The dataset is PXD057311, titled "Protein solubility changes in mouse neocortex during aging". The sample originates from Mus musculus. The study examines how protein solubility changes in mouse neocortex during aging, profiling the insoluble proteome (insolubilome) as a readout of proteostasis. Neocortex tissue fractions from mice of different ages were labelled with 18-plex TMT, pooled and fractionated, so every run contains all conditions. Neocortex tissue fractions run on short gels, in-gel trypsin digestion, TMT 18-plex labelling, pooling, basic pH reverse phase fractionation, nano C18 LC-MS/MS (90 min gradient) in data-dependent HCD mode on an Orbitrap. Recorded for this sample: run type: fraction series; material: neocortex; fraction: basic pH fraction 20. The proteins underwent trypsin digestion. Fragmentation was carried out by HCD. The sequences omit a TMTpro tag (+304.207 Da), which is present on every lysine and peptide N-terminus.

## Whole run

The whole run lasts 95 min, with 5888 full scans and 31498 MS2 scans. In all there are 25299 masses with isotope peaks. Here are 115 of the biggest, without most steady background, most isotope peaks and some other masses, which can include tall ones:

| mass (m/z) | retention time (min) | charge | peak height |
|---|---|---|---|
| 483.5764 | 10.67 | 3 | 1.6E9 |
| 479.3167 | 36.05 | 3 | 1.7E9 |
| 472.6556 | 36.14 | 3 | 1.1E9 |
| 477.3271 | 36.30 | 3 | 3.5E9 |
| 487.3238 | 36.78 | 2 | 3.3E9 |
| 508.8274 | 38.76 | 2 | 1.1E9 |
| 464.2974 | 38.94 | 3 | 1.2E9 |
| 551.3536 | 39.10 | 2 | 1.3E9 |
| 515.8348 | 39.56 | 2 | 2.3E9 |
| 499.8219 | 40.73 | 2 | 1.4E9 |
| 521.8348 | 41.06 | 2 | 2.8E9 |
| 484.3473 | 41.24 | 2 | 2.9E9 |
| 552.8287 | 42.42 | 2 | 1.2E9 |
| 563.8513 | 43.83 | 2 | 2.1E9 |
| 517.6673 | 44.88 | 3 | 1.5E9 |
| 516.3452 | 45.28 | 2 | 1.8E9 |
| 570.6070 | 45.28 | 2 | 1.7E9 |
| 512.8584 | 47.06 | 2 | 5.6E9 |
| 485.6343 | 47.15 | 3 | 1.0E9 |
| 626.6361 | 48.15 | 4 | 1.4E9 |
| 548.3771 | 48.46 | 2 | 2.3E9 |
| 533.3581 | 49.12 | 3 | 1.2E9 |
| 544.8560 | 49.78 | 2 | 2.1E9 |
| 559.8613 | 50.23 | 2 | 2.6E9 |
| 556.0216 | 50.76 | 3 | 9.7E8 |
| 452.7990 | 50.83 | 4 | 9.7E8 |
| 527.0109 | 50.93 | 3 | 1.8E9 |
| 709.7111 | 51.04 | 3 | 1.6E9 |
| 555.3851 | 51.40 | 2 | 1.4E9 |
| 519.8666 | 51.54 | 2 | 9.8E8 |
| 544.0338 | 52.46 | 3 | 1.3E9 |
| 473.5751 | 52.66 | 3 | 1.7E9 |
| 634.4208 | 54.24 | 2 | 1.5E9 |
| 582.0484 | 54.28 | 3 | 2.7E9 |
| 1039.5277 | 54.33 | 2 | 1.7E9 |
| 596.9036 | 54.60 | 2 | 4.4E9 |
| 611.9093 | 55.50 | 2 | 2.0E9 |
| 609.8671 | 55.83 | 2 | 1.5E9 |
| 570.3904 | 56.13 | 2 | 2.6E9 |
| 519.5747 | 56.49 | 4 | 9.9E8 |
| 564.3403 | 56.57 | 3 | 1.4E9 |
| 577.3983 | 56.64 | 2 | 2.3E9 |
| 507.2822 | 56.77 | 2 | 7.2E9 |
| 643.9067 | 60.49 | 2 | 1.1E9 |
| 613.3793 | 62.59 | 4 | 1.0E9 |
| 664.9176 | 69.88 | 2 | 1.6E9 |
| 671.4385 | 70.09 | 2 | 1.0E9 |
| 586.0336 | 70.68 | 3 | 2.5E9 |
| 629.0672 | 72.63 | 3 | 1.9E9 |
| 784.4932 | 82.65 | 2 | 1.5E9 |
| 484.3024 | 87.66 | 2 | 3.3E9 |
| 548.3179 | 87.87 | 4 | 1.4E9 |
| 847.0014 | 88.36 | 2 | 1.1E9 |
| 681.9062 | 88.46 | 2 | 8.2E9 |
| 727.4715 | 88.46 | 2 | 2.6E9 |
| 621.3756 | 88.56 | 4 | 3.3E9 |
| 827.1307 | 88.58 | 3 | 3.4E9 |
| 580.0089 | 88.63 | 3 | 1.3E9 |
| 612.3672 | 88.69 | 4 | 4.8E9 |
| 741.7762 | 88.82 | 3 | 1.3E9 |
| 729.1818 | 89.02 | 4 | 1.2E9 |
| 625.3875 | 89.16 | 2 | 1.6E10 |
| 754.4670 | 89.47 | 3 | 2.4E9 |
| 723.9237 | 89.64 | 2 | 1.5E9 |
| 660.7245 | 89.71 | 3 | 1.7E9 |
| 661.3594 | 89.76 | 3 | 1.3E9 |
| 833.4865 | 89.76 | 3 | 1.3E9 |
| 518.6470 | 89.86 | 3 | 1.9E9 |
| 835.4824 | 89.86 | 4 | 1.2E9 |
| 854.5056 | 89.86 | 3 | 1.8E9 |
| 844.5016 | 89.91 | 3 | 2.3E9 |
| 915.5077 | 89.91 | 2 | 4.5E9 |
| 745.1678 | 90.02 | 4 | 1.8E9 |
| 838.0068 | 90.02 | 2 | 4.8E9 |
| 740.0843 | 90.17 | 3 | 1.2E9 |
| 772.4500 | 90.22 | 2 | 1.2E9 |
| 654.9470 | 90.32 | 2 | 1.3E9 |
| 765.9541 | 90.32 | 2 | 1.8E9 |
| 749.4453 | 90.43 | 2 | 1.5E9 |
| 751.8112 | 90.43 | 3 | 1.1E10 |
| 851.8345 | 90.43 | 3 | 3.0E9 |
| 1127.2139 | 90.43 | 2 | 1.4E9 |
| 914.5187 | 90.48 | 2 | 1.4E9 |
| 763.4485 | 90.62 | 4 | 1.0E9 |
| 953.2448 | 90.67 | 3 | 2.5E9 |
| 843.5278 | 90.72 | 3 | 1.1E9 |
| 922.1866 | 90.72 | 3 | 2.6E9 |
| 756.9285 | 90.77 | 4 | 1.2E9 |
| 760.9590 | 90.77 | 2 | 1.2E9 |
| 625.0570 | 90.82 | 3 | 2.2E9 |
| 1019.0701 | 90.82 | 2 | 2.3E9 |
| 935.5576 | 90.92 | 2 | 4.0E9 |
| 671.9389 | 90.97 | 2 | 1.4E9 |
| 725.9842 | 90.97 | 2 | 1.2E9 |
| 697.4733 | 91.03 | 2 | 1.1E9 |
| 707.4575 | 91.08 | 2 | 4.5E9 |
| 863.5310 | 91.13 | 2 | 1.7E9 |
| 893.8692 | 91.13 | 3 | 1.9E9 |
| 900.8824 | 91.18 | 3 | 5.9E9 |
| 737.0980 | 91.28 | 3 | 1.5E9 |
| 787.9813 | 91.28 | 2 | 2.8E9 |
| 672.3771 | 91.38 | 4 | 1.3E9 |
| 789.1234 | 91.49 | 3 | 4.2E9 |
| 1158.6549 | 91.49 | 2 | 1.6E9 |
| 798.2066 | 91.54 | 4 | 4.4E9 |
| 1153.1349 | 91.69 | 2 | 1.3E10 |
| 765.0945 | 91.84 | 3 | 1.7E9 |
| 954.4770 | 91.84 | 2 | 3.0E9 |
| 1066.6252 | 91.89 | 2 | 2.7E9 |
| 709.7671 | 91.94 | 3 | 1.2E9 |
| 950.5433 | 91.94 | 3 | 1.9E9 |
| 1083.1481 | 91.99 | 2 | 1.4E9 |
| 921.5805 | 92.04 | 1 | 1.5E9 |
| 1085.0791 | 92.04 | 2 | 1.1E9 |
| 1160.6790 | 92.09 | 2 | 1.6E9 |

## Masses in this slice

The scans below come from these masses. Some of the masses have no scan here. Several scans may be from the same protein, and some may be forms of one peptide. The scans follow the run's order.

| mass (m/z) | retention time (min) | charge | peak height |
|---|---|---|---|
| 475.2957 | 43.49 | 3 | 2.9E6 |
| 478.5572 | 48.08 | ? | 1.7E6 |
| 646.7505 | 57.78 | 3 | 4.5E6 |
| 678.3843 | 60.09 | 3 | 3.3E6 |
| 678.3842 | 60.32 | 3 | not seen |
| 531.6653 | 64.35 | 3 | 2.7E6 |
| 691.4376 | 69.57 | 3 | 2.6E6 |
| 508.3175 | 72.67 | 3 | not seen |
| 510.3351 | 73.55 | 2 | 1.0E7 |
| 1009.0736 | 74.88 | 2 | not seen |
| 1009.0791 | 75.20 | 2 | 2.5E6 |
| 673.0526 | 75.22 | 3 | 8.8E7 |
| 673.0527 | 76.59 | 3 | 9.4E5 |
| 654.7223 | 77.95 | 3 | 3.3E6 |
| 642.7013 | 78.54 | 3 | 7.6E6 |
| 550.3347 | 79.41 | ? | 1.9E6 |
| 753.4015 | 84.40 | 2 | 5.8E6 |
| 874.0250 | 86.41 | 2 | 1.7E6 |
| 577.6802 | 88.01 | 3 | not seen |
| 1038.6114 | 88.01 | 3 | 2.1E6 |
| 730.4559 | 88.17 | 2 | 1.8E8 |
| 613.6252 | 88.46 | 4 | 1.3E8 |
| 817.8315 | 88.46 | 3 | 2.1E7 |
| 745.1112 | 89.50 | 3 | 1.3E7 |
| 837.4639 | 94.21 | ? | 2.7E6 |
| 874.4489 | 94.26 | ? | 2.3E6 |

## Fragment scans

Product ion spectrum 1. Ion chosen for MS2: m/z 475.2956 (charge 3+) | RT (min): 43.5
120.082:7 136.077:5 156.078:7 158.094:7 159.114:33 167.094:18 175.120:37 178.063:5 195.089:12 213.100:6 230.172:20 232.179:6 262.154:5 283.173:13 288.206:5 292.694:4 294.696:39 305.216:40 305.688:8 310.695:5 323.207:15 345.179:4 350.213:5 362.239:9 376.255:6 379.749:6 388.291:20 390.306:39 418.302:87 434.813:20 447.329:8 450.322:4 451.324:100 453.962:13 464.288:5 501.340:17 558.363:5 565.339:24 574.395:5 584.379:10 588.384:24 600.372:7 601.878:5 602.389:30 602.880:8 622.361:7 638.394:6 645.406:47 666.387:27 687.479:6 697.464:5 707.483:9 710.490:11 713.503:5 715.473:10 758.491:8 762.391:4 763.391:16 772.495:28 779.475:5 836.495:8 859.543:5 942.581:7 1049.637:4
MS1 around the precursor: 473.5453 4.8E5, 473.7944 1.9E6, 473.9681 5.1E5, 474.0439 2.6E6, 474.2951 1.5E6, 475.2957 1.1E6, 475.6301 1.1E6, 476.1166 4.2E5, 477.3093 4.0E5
Interpretation: IM(+15.99)TLGHK
Estimated probability: 99%
From: Kinesin-like protein KIF3A (Kif3a, P28741)
Annotation: 167.094 [int(GH-CO)]; 195.089 [int(GH)]; 294.696 [y2++]; 305.216 [intact tag]; 323.207 [y3++]; 379.749 [y4++]; 390.306 [a1+]; 418.302 [b1+]; 451.324 [y1+]; 453.962 [prec-CH4SO+++]; 501.340 [b2-CH4SO+]; 565.339 [b2+]; 588.384 [y2+]; 602.389 [b3-CH4SO+]; 638.394 [a3+]; 645.406 [y3+]; 666.387 [b3+]; 715.473 [b4-CH4SO+]; 758.491 [y4+]; 772.495 [b5-CH4SO+]; 779.475 [b4+]; 836.495 [b5+]; 859.543 [y5+]; 942.581 [y6-CH4SO+]

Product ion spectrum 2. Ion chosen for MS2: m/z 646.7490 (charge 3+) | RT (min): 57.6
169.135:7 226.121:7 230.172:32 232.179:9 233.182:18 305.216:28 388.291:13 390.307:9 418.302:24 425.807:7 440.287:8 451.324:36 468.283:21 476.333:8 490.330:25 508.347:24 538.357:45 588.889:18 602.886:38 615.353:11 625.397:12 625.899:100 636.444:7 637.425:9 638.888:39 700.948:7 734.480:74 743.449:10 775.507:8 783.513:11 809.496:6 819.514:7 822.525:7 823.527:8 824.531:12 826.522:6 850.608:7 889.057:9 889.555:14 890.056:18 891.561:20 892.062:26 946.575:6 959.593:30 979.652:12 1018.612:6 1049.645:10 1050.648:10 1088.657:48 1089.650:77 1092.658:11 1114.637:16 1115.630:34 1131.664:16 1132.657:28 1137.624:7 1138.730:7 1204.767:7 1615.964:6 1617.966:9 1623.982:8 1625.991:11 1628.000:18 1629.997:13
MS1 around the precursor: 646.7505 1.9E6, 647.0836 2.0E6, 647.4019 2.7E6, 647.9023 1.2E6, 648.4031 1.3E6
Interpretation: LKEPQPVSK
Estimated probability: 99%
From: Zinc finger protein 532 (Znf532, Q6NXK2)
Annotation: 305.216 [intact tag]; 390.307 [a1+]; 418.302 [b1+]; 425.807 [b2++]; 451.324 [y1+]; 490.330 [b3++]; 538.357 [y2+]; 602.886 [b5++]; 637.425 [y3+]; 700.948 [b7++]; 734.480 [y4+]; 850.608 [b2+]; 959.593 [y6+]; 979.652 [b3+]; 1204.767 [b5+]

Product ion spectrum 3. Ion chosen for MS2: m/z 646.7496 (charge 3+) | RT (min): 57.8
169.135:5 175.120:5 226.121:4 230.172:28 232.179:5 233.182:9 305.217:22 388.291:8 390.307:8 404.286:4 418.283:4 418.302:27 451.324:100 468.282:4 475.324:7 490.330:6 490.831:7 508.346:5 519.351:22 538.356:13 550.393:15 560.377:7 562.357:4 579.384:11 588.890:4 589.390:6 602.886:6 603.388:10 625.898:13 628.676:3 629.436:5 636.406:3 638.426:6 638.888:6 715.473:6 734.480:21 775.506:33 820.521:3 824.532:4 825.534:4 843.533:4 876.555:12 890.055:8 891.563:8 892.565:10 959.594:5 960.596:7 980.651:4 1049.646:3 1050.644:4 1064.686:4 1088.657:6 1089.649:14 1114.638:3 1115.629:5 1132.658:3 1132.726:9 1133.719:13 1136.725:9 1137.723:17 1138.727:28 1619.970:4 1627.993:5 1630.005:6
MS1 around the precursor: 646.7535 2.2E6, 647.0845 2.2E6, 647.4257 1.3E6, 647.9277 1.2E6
Same precursor as scan 2 and at about the same time. Recurring here: scan 2's b1+, b3++, b5++, y1+, y2+, y4+ and y6+.
Interpretation: LKEPQPVSK
Estimated probability: 95%
From: Zinc finger protein 532 (Znf532, Q6NXK2)
Annotation: 305.217 [intact tag]; 390.307 [a1+]; 418.302 [b1+]; 451.324 [y1+]; 490.330 [b3++]; 538.356 [y2+]; 602.886 [b5++]; 734.480 [y4+]; 959.594 [y6+]

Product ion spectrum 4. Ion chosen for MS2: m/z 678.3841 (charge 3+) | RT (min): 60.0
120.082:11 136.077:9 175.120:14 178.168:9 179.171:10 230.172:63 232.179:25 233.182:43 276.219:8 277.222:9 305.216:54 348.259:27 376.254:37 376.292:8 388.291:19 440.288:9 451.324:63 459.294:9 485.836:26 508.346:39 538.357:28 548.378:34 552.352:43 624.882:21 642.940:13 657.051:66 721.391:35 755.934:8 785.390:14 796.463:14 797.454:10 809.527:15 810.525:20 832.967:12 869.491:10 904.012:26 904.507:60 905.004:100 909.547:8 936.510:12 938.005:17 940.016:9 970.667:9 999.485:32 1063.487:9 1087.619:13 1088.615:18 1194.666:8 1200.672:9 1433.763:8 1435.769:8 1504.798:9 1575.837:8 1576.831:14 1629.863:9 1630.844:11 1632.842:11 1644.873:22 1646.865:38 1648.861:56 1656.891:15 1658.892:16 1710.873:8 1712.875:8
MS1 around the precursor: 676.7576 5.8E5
Interpretation: AM(+15.99)FDYDKSK
Estimated probability: 99%
From: Disks large homolog 2 (Dlg2, Q91XM9)
Annotation: 120.082 [imm(F)]; 136.077 [imm(Y)]; 305.216 [intact tag]; 348.259 [a1+]; 376.254 [b1+]; 451.324 [y1+]; 459.294 [b2-CH4SO+]; 485.836 [y3++]; 538.357 [y2+]; 624.882 [y5++]; 657.051 [prec-CH4SO+++]; 721.391 [b4-CH4SO+]; 755.934 [y7++]; 785.390 [b4+]; 970.667 [y3+]; 999.485 [b6-CH4SO+]; 1063.487 [b6+]

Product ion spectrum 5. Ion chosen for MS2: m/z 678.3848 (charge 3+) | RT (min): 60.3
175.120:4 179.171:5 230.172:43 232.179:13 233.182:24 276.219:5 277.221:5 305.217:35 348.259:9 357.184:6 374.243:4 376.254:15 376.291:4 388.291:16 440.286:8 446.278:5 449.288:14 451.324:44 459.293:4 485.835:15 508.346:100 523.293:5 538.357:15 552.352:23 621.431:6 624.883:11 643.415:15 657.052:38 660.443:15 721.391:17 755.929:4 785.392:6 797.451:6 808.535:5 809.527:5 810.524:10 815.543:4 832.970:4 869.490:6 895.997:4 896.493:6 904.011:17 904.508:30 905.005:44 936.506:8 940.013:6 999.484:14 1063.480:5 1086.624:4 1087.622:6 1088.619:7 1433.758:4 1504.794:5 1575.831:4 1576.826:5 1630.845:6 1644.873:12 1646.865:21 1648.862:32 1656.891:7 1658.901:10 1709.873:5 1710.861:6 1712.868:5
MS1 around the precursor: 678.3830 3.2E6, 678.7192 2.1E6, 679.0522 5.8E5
The same precursor as scan 4 and at about the same time. Shared peaks include scan 4's b1+, b4+, b6+, y1+, y2+, y3++, y5++ and y7++.
Interpretation: AM(+15.99)FDYDKSK
Estimated probability: 99%
From: Disks large homolog 2 (Dlg2, Q91XM9)
Annotation: 305.217 [intact tag]; 348.259 [a1+]; 376.254 [b1+]; 451.324 [y1+]; 459.293 [b2-CH4SO+]; 485.835 [y3++]; 523.293 [b2+]; 538.357 [y2+]; 624.883 [y5++]; 657.052 [prec-CH4SO+++]; 721.391 [b4-CH4SO+]; 755.929 [y7++]; 785.392 [b4+]; 999.484 [b6-CH4SO+]; 1063.480 [b6+]

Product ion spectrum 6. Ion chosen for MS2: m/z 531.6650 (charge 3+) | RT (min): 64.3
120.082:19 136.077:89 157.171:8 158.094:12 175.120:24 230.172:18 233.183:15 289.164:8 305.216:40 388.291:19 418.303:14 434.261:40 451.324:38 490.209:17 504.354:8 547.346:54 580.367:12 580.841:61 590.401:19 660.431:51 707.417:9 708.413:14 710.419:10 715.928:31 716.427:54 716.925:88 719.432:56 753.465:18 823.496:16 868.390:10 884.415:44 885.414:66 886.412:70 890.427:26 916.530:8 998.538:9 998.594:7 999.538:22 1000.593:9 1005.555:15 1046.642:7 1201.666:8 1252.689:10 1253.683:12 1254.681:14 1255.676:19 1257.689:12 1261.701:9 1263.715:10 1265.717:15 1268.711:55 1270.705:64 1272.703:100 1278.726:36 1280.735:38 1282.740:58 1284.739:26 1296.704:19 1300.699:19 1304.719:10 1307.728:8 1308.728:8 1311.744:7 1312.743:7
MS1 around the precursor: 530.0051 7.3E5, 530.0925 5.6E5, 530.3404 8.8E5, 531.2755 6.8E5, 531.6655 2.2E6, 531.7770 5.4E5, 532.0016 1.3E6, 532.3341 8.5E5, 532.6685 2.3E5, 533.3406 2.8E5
Interpretation: EILYYRK
Estimated probability: 95%
From: SWI/SNF-related matrix-associated actin-dependent regulator of chromatin subfamily A member 5 (Smarca5, Q91ZW3) (or a close relative)
Annotation: 136.077 [imm(Y)]; 305.216 [intact tag]; 434.261 [b1+]; 451.324 [y1+]; 547.346 [b2+]; 580.367 [y6++]; 590.401 [y2-NH3+]; 660.431 [b3+]; 753.465 [y3-NH3+]; 823.496 [b4+]; 916.530 [y4-NH3+]; 1046.642 [y5+]

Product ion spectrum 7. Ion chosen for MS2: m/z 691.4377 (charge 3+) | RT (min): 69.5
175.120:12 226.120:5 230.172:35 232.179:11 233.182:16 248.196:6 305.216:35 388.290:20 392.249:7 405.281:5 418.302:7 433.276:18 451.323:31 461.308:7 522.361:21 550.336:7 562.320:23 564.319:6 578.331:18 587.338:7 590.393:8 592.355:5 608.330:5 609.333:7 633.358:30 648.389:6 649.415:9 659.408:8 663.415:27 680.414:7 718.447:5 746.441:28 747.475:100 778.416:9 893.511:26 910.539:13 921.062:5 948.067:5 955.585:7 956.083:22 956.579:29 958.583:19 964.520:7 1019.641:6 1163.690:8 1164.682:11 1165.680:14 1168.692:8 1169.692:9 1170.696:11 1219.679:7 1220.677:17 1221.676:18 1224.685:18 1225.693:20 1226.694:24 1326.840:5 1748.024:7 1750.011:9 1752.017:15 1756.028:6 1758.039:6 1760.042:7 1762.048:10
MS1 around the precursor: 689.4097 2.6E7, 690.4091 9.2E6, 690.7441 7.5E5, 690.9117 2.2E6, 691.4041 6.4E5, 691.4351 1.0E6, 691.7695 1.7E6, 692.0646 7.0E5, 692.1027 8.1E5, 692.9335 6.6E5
Interpretation: QEALFKPQAK
Estimated probability: 90%
From: TRAF family member-associated NF-kappa-B activator (Tank, P70347)
Annotation: 305.216 [intact tag]; 405.281 [a1+]; 433.276 [b1+]; 451.323 [y1+]; 522.361 [y2+]; 562.320 [b2+]; 590.393 [y5++]; 633.358 [b3+]; 663.415 [b6++]; 718.447 [a4+]; 746.441 [b4+]; 747.475 [y4+]; 893.511 [b5+]; 1326.840 [y6+]

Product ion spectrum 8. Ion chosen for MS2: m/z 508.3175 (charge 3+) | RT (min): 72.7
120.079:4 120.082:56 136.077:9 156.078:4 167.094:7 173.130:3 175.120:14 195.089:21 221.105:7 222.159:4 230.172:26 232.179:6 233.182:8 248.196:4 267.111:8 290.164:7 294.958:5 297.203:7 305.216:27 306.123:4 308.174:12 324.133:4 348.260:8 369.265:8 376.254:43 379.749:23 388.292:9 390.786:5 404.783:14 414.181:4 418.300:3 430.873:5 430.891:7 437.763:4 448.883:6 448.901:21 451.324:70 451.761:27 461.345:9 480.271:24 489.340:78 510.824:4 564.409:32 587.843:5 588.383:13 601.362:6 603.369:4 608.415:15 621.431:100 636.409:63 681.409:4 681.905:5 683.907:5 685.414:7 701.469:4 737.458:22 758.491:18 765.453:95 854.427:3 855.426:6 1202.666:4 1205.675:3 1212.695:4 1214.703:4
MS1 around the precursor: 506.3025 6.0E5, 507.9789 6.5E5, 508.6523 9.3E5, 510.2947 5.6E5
Interpretation: ALFEHGLK
Estimated probability: 99%
From: Small G protein signaling modulator 3 (Sgsm3, Q8VCZ6)
Annotation: 120.082 [imm(F)]; 167.094 [int(HG-CO)]; 195.089 [int(HG)]; 267.111 [int(EH)]; 305.216 [intact tag]; 306.123 [int(EHG-H2O)]; 308.174 [int(HGL)]; 324.133 [int(EHG)]; 348.260 [a1+]; 376.254 [b1+]; 379.749 [y4++]; 414.181 [int(FEH)]; 451.324 [y1+]; 451.761 [b5++]; 461.345 [a2+]; 480.271 [b6++]; 489.340 [b2+]; 564.409 [y2+]; 608.415 [a3+]; 621.431 [y3+]; 636.409 [b3+]; 737.458 [a4+]; 758.491 [y4+]; 765.453 [b4+]

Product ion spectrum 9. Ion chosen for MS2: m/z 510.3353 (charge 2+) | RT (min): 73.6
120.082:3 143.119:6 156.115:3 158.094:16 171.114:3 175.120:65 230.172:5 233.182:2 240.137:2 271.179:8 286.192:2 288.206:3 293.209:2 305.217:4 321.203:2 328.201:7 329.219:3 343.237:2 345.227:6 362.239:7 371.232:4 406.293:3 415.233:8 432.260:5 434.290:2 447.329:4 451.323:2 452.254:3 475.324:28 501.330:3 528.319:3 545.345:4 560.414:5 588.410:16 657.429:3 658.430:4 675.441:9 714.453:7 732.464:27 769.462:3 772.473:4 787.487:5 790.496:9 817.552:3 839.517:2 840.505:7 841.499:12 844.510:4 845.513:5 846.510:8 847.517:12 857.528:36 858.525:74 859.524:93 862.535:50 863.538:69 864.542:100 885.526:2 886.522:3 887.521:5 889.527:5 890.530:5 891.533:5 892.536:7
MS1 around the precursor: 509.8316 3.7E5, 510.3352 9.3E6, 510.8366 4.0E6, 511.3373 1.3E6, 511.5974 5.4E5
Interpretation: GLLSGLR
Estimated probability: 99%
From: General transcription factor IIH subunit 4 (Gtf2h4, O70422) (or a close relative)
Annotation: 158.094 [y1-NH3+]; 175.120 [y1+]; 271.179 [y2-NH3+]; 288.206 [y2+]; 305.217 [intact tag]; 321.203 [y6-NH3++]; 328.201 [y3-NH3+]; 345.227 [y3+]; 362.239 [b1+]; 371.232 [int(LLSG)]; 415.233 [y4-NH3+]; 432.260 [y4+]; 447.329 [a2+]; 475.324 [b2+]; 501.330 [prec-H2O++]; 528.319 [y5-NH3+]; 545.345 [y5+]; 560.414 [a3+]; 588.410 [b3+]; 657.429 [b4-H2O+]; 658.430 [y6+]; 675.441 [b4+]; 714.453 [b5-H2O+]; 732.464 [b5+]

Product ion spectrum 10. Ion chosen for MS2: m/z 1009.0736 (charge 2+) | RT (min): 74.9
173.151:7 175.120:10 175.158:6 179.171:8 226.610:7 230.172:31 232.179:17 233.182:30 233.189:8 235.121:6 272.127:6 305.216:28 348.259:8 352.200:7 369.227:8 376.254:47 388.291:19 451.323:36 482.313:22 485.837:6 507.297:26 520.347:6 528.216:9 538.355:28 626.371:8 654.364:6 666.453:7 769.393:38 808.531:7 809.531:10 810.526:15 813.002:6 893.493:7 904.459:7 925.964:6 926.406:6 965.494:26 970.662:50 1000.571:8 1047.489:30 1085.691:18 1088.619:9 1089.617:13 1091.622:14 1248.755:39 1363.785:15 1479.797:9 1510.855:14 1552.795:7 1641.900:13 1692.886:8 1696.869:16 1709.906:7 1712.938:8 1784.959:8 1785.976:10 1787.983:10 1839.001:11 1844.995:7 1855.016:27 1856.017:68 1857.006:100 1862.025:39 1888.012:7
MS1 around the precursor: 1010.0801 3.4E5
Against scan 4, the neutral mass is about 16.00 Da lighter. The peaks in common include scan 4's b1+, y1+, y2+ and y3+. Shifted by that mass: scan 4's b4+ to 769.393, b6+ to 1047.489.
Interpretation: AMFDYDKSK
Estimated probability: 99%
From: Disks large homolog 2 (Dlg2, Q91XM9)
Annotation: 305.216 [intact tag]; 348.259 [a1+]; 376.254 [b1+]; 451.323 [y1+]; 507.297 [b2+]; 520.347 [y2-H2O+]; 538.355 [y2+]; 626.371 [a3+]; 654.364 [b3+]; 769.393 [b4+]; 970.662 [y3+]; 1047.489 [b6+]; 1085.691 [y4+]; 1248.755 [y5+]; 1363.785 [y6+]; 1479.797 [b7+]; 1510.855 [y7+]; 1641.900 [y8+]

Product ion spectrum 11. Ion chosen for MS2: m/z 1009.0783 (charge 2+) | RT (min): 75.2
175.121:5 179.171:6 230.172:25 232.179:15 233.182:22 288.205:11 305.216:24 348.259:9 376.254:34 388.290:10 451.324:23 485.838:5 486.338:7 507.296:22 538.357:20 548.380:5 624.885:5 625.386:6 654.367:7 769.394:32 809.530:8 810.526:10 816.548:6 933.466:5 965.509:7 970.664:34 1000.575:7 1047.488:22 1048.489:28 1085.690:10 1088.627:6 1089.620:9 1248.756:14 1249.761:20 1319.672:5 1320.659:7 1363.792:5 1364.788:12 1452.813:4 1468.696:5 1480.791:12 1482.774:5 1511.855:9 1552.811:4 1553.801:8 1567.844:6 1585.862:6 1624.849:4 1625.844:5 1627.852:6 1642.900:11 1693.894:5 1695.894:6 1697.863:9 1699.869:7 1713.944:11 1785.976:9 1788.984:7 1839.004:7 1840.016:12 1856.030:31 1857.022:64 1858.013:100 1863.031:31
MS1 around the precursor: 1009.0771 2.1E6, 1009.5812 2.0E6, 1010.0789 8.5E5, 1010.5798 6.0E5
Same precursor as scan 10 and at about the same time. Shared peaks include that scan's b4+, b6+, y1+, y2+, y3+, y4+, y5+ and y6+.
Interpretation: AMFDYDKSK
Estimated probability: 99%
From: Disks large homolog 2 (Dlg2, Q91XM9)
Annotation: 305.216 [intact tag]; 348.259 [a1+]; 376.254 [b1+]; 451.324 [y1+]; 507.296 [b2+]; 538.357 [y2+]; 624.885 [y5++]; 625.386 [y5++ isotope]; 654.367 [b3+]; 769.394 [b4+]; 970.664 [y3+]; 1047.488 [b6+]; 1048.489 [b6+ isotope]; 1085.690 [y4+]; 1248.756 [y5+]; 1249.761 [y5+ isotope]; 1363.792 [y6+]

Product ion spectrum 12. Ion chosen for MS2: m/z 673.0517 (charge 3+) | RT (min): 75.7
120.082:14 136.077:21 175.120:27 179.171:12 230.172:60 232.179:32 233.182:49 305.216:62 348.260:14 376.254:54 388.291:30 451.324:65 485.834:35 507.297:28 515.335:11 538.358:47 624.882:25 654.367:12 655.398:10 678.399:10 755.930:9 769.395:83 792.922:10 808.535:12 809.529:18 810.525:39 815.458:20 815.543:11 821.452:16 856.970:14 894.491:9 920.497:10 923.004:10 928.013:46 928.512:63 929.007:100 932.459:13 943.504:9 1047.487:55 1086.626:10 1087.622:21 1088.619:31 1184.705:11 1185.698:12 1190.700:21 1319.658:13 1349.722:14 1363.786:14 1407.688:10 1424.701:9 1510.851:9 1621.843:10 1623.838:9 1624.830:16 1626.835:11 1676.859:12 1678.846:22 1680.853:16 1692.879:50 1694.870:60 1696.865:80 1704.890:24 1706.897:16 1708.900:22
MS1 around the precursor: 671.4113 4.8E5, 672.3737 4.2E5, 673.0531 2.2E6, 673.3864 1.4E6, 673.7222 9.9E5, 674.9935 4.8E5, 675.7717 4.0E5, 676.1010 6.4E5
The same neutral mass as scan 10, at another charge. Shared peaks include that scan's b2+, b3+, b4+, b6+, y1+, y2+, y6+ and y7+.
Interpretation: AMFDYDKSK
Estimated probability: 99%
From: Disks large homolog 2 (Dlg2, Q91XM9)
Annotation: 120.082 [imm(F)]; 136.077 [imm(Y)]; 305.216 [intact tag]; 348.260 [a1+]; 376.254 [b1+]; 451.324 [y1+]; 485.834 [y3++]; 507.297 [b2+]; 538.358 [y2+]; 624.882 [y5++]; 654.367 [b3+]; 755.930 [y7++]; 769.395 [b4+]; 821.452 [y8++]; 932.459 [b5+]; 1047.487 [b6+]; 1363.786 [y6+]; 1510.851 [y7+]

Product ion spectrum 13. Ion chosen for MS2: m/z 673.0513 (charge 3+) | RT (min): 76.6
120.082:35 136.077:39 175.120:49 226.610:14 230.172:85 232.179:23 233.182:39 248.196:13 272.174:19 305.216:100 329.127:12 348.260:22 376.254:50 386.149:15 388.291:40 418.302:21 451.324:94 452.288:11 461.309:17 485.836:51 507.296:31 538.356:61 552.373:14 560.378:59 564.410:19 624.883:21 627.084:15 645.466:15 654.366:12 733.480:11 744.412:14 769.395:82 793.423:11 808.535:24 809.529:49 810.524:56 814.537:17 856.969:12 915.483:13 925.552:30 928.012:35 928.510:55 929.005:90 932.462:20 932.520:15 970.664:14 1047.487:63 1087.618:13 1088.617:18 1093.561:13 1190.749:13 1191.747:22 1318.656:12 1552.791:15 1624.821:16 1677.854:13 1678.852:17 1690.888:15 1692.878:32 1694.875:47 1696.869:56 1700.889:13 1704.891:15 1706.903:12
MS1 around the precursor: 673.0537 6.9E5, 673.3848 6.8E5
Same neutral mass as scan 10, at another charge, but 2 min later. Shared peaks include that scan's b1+, b2+, b3+, b4+, b6+, y1+, y2+ and y3+.
Interpretation: AMFDYDKSK
Estimated probability: 99%
From: Disks large homolog 2 (Dlg2, Q91XM9)
Annotation: 120.082 [imm(F)]; 136.077 [imm(Y)]; 305.216 [intact tag]; 348.260 [a1+]; 376.254 [b1+]; 451.324 [y1+]; 485.836 [y3++]; 507.296 [b2+]; 538.356 [y2+]; 624.883 [y5++]; 654.366 [b3+]; 769.395 [b4+]; 932.462 [b5+]; 970.664 [y3+]; 1047.487 [b6+]

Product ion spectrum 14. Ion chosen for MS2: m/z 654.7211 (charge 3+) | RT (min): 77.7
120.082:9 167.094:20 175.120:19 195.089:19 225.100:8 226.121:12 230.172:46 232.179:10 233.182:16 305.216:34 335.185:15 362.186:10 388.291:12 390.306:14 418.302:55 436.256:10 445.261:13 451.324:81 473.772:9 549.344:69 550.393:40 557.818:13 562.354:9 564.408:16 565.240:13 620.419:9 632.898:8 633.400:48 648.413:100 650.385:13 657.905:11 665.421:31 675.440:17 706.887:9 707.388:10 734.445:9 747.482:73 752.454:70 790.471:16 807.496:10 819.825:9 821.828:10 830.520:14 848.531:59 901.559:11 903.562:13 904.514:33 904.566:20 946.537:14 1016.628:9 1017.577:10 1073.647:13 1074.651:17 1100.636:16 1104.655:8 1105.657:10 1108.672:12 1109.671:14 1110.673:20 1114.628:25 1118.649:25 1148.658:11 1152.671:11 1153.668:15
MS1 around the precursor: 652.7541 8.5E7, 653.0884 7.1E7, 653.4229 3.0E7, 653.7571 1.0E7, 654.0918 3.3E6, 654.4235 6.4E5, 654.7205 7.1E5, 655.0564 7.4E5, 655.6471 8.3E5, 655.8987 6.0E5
Interpretation: LMVVTPAGHSDVK
Estimated probability: 99%
From: General transcription factor IIH subunit 4 (Gtf2h4, O70422)
Annotation: 167.094 [int(GH-CO)]; 195.089 [int(GH)]; 225.100 [int(HS)]; 226.121 [int(PAG)]; 305.216 [intact tag]; 390.306 [a1+]; 418.302 [b1+]; 436.256 [y5-H2O++]; 445.261 [y5++]; 451.324 [y1+]; 473.772 [y6++]; 549.344 [b2+]; 550.393 [y2+]; 557.818 [y8++]; 565.240 [int(PAGHSD)]; 620.419 [a3+]; 648.413 [b3+]; 665.421 [y3+]; 706.887 [b11++]; 707.388 [b11++ isotope]; 734.445 [y4-H2O+]; 747.482 [b4+]; 752.454 [y4+]; 830.520 [b5-H2O+]; 848.531 [b5+]; 946.537 [y6+]; 1016.628 [b7+]; 1017.577 [y7+]; 1073.647 [b8+]; 1074.651 [b8+ isotope]; 1114.628 [y8+]

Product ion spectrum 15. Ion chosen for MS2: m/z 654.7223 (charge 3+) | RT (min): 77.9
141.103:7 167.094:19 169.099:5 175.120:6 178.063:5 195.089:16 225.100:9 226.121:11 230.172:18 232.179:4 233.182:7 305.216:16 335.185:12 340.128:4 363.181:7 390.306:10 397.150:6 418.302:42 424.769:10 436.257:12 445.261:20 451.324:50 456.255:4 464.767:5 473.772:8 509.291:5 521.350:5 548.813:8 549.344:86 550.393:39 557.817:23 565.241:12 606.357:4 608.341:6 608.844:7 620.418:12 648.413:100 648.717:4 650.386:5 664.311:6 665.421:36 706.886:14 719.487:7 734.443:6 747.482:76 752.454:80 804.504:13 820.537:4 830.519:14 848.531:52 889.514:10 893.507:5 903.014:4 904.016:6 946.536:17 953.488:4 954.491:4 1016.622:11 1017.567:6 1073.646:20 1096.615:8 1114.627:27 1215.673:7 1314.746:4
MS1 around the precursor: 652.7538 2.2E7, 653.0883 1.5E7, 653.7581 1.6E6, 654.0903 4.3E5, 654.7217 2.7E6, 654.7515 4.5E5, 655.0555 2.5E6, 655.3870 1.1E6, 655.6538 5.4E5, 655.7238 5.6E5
The same precursor as scan 14 and at about the same time. Shared peaks include that scan's y3+, y4+, y5++, y6+, y6++, y7+, y8+ and y8++.
Interpretation: LMVVTPAGHSDVK
Estimated probability: 99%
From: General transcription factor IIH subunit 4 (Gtf2h4, O70422)
Annotation: 141.103 [int(PA-CO)]; 167.094 [int(GH-CO)]; 169.099 [int(PA)]; 195.089 [int(GH)]; 225.100 [int(HS)]; 226.121 [int(PAG)]; 305.216 [intact tag]; 340.128 [int(HSD)]; 363.181 [int(PAGH)]; 390.306 [a1+]; 397.150 [int(GHSD)]; 418.302 [b1+]; 436.257 [y5-H2O++]; 445.261 [y5++]; 451.324 [y1+]; 464.767 [y6-H2O++]; 473.772 [y6++]; 509.291 [y7++]; 521.350 [a2+]; 548.813 [y8-H2O++]; 549.344 [b2+]; 550.393 [y2+]; 557.817 [y8++]; 565.241 [int(PAGHSD)]; 608.341 [y9++]; 608.844 [y9++ isotope]; 620.418 [a3+]; 648.413 [b3+]; 648.717 [prec-H2O+++]; 665.421 [y3+]; 706.886 [b11++]; 719.487 [a4+]; 734.443 [y4-H2O+]; 747.482 [b4+]; 752.454 [y4+]; 820.537 [a5+]; 830.519 [b5-H2O+]; 848.531 [b5+]; 889.514 [y5+]; 946.536 [y6+]; 1016.622 [b7+]; 1017.567 [y7+]; 1073.646 [b8+]; 1096.615 [y8-H2O+]; 1114.627 [y8+]; 1215.673 [y9+]; 1314.746 [y10+]

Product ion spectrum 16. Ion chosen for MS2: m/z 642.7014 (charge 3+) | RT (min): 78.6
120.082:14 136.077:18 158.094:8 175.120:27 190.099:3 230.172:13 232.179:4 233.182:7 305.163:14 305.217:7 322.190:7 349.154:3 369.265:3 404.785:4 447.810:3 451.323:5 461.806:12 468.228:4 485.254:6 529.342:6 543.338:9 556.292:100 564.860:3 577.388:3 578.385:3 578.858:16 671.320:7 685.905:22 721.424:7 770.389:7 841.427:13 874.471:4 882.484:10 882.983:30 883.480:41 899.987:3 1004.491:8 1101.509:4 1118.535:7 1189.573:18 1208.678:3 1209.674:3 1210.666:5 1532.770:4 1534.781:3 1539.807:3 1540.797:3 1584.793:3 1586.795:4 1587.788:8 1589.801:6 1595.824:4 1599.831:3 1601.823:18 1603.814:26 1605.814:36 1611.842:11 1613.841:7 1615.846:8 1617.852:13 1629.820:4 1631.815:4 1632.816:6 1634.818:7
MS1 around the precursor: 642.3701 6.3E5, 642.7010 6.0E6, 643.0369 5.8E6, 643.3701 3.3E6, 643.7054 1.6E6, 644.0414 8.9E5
Interpretation: KANYAVDAYFR
Estimated probability: 99%
From: SWI/SNF-related matrix-associated actin-dependent regulator of chromatin subfamily A member 5 (Smarca5, Q91ZW3) (or a close relative)
Annotation: 120.082 [imm(F)]; 136.077 [imm(Y)]; 158.094 [y1-NH3+]; 175.120 [y1+]; 305.163 [y2-NH3+]; 305.217 [intact tag]; 322.190 [y2+]; 349.154 [int(ANY)]; 369.265 [b1++]; 404.785 [b2++]; 461.806 [b3++]; 468.228 [y3-NH3+]; 485.254 [y3+]; 543.338 [b4++]; 556.292 [y4+]; 578.858 [b5++]; 671.320 [y5+]; 685.905 [b7++]; 721.424 [b8++]; 770.389 [y6+]; 841.427 [y7+]; 1004.491 [y8+]; 1101.509 [y9-NH3+]; 1118.535 [y9+]; 1189.573 [y10+]

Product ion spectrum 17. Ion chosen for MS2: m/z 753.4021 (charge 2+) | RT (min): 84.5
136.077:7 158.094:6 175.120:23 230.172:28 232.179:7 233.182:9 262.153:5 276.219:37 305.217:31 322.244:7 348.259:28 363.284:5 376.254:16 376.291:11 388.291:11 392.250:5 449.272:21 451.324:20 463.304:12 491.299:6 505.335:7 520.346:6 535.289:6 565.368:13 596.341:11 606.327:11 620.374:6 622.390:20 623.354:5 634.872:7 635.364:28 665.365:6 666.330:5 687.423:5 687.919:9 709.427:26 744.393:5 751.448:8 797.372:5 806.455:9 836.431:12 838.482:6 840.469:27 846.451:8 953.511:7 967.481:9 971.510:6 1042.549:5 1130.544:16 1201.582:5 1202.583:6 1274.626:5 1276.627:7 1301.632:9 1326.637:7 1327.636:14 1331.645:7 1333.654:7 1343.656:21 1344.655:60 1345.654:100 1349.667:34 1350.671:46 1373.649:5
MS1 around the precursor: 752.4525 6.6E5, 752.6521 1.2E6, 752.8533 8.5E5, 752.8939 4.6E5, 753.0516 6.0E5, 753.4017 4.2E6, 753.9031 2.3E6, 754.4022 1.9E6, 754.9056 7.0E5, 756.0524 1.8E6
Interpretation: AYGLMMATTSR
Estimated probability: 99%
From: Neurexin-2 (Nrxn2, E9Q7X7)
Annotation: 136.077 [imm(Y)]; 158.094 [y1-NH3+]; 175.120 [y1+]; 262.153 [y2+]; 305.217 [intact tag]; 348.259 [a1+]; 376.254 [b1+]; 535.289 [y5+]; 596.341 [b3+]; 666.330 [y6+]; 709.427 [b4+]; 744.393 [prec-H2O++]; 797.372 [y7+]; 840.469 [b5+]; 967.481 [y9+]; 971.510 [b6+]; 1042.549 [b7+]; 1130.544 [y10+]

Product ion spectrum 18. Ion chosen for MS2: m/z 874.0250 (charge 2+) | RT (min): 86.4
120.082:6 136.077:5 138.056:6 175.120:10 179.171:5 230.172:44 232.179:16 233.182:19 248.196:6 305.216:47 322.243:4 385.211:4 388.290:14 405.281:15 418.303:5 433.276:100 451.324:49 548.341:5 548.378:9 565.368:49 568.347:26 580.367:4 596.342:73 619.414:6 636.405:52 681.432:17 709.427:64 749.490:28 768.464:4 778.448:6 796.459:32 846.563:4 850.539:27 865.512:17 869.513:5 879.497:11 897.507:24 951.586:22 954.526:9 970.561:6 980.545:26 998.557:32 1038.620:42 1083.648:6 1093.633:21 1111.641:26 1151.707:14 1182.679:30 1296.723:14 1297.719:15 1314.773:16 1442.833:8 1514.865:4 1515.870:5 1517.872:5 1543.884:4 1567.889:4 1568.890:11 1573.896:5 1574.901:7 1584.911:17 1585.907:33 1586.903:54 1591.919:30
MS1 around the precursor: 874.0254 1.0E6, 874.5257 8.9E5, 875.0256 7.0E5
Interpretation: QYLSTTLANK
Estimated probability: 99%
From: Microphthalmia-associated transcription factor (Mitf, Q08874)
Annotation: 136.077 [imm(Y)]; 305.216 [intact tag]; 405.281 [a1+]; 433.276 [b1+]; 451.324 [y1+]; 548.341 [y2-NH3+]; 565.368 [y2+]; 568.347 [a2+]; 596.342 [b2+]; 636.405 [y3+]; 681.432 [a3+]; 709.427 [b3+]; 749.490 [y4+]; 768.464 [a4+]; 778.448 [b4-H2O+]; 796.459 [b4+]; 850.539 [y5+]; 865.512 [prec-NH3++]; 869.513 [a5+]; 879.497 [b5-H2O+]; 897.507 [b5+]; 951.586 [y6+]; 970.561 [a6+]; 980.545 [b6-H2O+]; 998.557 [b6+]; 1038.620 [y7+]; 1083.648 [a7+]; 1093.633 [b7-H2O+]; 1111.641 [b7+]; 1151.707 [y8+]; 1182.679 [b8+]; 1296.723 [b9+]; 1297.719 [b9+ isotope]; 1314.773 [y9+]

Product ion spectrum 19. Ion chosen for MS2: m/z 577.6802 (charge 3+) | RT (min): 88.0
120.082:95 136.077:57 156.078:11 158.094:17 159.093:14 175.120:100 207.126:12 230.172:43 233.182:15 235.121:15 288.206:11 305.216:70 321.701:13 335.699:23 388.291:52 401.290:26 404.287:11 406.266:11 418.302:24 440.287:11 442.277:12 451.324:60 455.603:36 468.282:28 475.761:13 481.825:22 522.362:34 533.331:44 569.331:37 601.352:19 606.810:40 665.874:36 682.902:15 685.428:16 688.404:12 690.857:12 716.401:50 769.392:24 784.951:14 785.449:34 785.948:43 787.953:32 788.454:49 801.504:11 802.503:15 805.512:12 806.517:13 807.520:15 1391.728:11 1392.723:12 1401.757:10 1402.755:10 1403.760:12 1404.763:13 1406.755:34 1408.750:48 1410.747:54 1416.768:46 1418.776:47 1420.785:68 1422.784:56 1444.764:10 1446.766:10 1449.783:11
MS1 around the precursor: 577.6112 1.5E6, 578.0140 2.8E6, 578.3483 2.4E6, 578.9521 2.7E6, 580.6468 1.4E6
Interpretation: YWDKELLR
Estimated probability: 99%
From: ATP-binding cassette sub-family C member 4 (Abcc4, E9Q236)
Annotation: 136.077 [imm(Y)]; 158.094 [y1-NH3+]; 159.093 [imm(W)]; 175.120 [y1+]; 288.206 [y2+]; 305.216 [intact tag]; 401.290 [y3+]; 440.287 [a1+]; 468.282 [b1+]; 481.825 [y5++]; 601.352 [b4++]; 665.874 [b5++]; 769.392 [b3+]

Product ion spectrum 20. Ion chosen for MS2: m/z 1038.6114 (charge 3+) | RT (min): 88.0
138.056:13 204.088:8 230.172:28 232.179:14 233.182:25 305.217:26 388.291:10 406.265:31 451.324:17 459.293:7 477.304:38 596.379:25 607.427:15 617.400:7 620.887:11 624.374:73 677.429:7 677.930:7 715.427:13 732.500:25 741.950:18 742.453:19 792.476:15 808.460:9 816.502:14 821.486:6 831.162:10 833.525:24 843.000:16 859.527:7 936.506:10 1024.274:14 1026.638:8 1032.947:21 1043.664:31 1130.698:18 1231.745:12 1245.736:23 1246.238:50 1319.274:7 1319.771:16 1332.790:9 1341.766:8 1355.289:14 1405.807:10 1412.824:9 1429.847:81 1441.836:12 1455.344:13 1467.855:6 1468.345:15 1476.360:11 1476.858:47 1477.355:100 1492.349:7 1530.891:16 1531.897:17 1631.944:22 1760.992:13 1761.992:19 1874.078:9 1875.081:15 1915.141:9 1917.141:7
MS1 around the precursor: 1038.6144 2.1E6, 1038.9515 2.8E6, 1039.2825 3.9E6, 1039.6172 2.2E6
Interpretation: TAFPSKLETTPTTSPLPERK
Estimated probability: 99%
From: Leucine-rich repeat-containing protein 7 (Lrrc7, Q80TE7)
Annotation: 305.217 [intact tag]; 406.265 [b1+]; 451.324 [y1+]; 459.293 [b2-H2O+]; 477.304 [b2+]; 596.379 [a3+]; 607.427 [y2+]; 617.400 [int(PSK)]; 620.887 [b6++]; 624.374 [b3+]; 677.429 [b7++]; 677.930 [b7++ isotope]; 715.427 [y10++]; 741.950 [b8++]; 742.453 [b8++ isotope]; 792.476 [b9++]; 808.460 [b5+]; 816.502 [y4-NH3+]; 833.525 [y4+]; 843.000 [b10++]; 859.527 [int(PSKLE)]; 1026.638 [y6-NH3+]; 1032.947 [prec-NH3+++]; 1043.664 [y6+]; 1130.698 [y7+]; 1231.745 [y8+]; 1245.736 [y17++]; 1246.238 [y17++ isotope]; 1319.274 [y18++]; 1319.771 [y18++ isotope]; 1332.790 [y9+]; 1412.824 [y10-NH3+]; 1429.847 [y10+]; 1530.891 [y11+]; 1531.897 [y11+ isotope]; 1631.944 [y12+]; 1760.992 [y13+]; 1761.992 [y13+ isotope]; 1874.078 [y14+]; 1875.081 [y14+ isotope]

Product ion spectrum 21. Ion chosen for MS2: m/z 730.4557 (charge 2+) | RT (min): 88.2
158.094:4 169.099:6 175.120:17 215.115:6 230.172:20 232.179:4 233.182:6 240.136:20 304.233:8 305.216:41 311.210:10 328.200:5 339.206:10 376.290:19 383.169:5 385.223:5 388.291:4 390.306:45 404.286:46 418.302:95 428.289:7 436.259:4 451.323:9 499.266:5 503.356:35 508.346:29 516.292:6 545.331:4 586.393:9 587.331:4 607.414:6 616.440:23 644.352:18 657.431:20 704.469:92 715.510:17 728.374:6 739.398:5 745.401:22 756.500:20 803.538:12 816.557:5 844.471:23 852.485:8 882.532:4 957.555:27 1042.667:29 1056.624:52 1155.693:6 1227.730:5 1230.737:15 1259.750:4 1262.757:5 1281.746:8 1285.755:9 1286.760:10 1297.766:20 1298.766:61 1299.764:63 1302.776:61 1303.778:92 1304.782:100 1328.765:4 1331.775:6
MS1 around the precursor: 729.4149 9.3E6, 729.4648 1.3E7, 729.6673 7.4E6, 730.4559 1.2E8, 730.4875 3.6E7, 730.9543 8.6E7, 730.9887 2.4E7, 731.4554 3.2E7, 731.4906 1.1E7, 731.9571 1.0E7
Interpretation: VVLVTGAGGGLGR
Estimated probability: 99%
From: Peroxisomal multifunctional enzyme type 2 (Hsd17b4, P51660)
Annotation: 158.094 [y1-NH3+]; 175.120 [y1+]; 215.115 [y2-NH3+]; 305.216 [intact tag]; 328.200 [y3-NH3+]; 376.290 [a1+]; 385.223 [y4-NH3+]; 404.286 [b1+]; 499.266 [y6-NH3+]; 503.356 [b2+]; 516.292 [y6+]; 587.331 [y7+]; 616.440 [b3+]; 644.352 [y8+]; 715.510 [b4+]; 728.374 [y9-NH3+]; 745.401 [y9+]; 816.557 [b5+]; 844.471 [y10+]; 957.555 [y11+]; 1056.624 [y12+]

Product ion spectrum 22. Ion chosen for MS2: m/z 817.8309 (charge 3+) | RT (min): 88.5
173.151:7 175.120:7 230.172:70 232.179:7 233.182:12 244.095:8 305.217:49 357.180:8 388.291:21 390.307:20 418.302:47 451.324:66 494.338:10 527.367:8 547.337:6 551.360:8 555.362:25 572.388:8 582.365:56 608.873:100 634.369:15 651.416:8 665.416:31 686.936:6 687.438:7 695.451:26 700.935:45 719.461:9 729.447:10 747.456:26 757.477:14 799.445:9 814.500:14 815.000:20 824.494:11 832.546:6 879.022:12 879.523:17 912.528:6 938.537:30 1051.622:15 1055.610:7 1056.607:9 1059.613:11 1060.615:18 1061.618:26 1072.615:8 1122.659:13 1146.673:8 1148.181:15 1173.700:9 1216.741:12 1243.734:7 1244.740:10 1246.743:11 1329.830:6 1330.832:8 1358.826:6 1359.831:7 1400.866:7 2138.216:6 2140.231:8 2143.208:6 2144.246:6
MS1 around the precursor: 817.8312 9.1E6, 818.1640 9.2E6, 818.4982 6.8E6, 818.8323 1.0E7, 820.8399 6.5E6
Interpretation: LHKNDIAINELMK
Estimated probability: 99%
From: 26S proteasome non-ATPase regulatory subunit 7 (Psmd7, P26516)
Annotation: 244.095 [int(NE)]; 305.217 [intact tag]; 357.180 [int(INE)]; 390.307 [a1+]; 418.302 [b1+]; 451.324 [y1+]; 494.338 [b3++]; 527.367 [a2+]; 551.360 [b4++]; 555.362 [b2+]; 582.365 [y2+]; 608.873 [b5++]; 665.416 [b6++]; 695.451 [y3+]; 700.935 [b7++]; 757.477 [b8++]; 799.445 [int(HKND)]; 814.500 [b9++]; 815.000 [b9++ isotope]; 824.494 [y4+]; 879.022 [b10++]; 879.523 [b10++ isotope]; 938.537 [y5+]; 1051.622 [y6+]; 1122.659 [y7+]; 1216.741 [b5+]; 1329.830 [b6+]; 1330.832 [b6+ isotope]; 1400.866 [b7+]

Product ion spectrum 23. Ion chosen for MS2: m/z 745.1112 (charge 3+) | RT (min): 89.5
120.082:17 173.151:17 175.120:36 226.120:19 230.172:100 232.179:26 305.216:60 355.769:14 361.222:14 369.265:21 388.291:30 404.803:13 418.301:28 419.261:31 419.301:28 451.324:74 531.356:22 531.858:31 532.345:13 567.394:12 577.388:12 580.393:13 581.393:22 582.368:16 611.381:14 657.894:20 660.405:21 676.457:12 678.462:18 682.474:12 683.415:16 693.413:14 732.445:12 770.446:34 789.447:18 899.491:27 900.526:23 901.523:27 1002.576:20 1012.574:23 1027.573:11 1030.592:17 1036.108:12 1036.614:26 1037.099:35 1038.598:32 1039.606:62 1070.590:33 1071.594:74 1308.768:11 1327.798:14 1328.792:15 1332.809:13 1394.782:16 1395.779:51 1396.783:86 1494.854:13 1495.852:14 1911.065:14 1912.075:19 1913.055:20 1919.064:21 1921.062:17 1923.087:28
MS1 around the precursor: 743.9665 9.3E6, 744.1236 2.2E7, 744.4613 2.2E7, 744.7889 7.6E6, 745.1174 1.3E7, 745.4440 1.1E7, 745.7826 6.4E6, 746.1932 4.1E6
Interpretation: NLQEKLESTMK
Estimated probability: 99%
From: Inositol 1,4,5-trisphosphate-gated calcium channel ITPR1 (Itpr1, P11881)
Annotation: 305.216 [intact tag]; 419.261 [b1+]; 451.324 [y1+]; 532.345 [b2+]; 582.368 [y2+]; 611.381 [b5++]; 660.405 [b3+]; 683.415 [y3+]; 732.445 [b7++]; 770.446 [y4+]; 789.447 [b4+]; 899.491 [y5+]; 1012.574 [y6+]

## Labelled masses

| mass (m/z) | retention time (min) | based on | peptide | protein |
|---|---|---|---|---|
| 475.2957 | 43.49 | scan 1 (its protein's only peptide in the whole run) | IM(+15.99)TLGHK | Kif3a (rests on one peptide) |
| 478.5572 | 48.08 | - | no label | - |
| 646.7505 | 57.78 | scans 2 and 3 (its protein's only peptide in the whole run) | LKEPQPVSK | Znf532 (rests on one peptide) |
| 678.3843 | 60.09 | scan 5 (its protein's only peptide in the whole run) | AM(+15.99)FDYDKSK | Dlg2 (rests on one peptide) |
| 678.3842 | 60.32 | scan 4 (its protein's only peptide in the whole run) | AM(+15.99)FDYDKSK | Dlg2 (rests on one peptide) |
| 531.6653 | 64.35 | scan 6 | EILYYRK | Smarca5 (or a close relative) |
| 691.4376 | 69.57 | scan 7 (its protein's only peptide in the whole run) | QEALFKPQAK | Tank (rests on one peptide) |
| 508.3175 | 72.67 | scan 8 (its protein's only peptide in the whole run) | ALFEHGLK | Sgsm3 (rests on one peptide) |
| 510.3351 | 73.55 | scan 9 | GLLSGLR | Gtf2h4 (or a close relative) |
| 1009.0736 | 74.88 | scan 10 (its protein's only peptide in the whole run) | AMFDYDKSK | Dlg2 (rests on one peptide) |
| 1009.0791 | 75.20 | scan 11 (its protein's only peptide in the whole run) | AMFDYDKSK | Dlg2 (rests on one peptide) |
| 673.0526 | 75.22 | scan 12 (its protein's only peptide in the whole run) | AMFDYDKSK | Dlg2 (rests on one peptide) |
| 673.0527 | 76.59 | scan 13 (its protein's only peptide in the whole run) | AMFDYDKSK | Dlg2 (rests on one peptide) |
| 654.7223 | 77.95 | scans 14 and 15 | LMVVTPAGHSDVK | Gtf2h4 |
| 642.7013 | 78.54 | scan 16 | KANYAVDAYFR | Smarca5 (or a close relative) |
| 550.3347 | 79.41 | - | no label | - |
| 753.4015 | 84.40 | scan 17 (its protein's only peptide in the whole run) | AYGLMMATTSR | Nrxn2 (rests on one peptide) |
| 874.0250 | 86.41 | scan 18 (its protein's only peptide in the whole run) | QYLSTTLANK | Mitf (rests on one peptide) |
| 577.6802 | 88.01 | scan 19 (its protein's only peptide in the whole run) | YWDKELLR | Abcc4 (rests on one peptide) |
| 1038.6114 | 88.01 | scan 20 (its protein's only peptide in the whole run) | TAFPSKLETTPTTSPLPERK | Lrrc7 (rests on one peptide) |
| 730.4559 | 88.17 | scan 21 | VVLVTGAGGGLGR | Hsd17b4 |
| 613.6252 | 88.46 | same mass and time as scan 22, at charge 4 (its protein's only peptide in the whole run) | LHKNDIAINELMK | Psmd7 (rests on one peptide) |
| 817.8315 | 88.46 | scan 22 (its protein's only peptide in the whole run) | LHKNDIAINELMK | Psmd7 (rests on one peptide) |
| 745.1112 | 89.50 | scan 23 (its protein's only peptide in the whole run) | NLQEKLESTMK | Itpr1 (rests on one peptide) |
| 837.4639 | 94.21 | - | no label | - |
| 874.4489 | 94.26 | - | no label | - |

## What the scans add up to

- Scans 6 and 16: 2 peptides of SWI/SNF-related matrix-associated actin-dependent regulator of chromatin subfamily A member 5 (Smarca5, Q91ZW3). These scans cover residues 738-748 and 787-793 of its 1051 residues. Each could also come from a close relative.
- Scans 9, 14 and 15: 2 peptides of General transcription factor IIH subunit 4 (Gtf2h4, O70422). These scans cover residues 89-95 and 441-453 of its 463 residues. 1 of the peptides could also come from a close relative.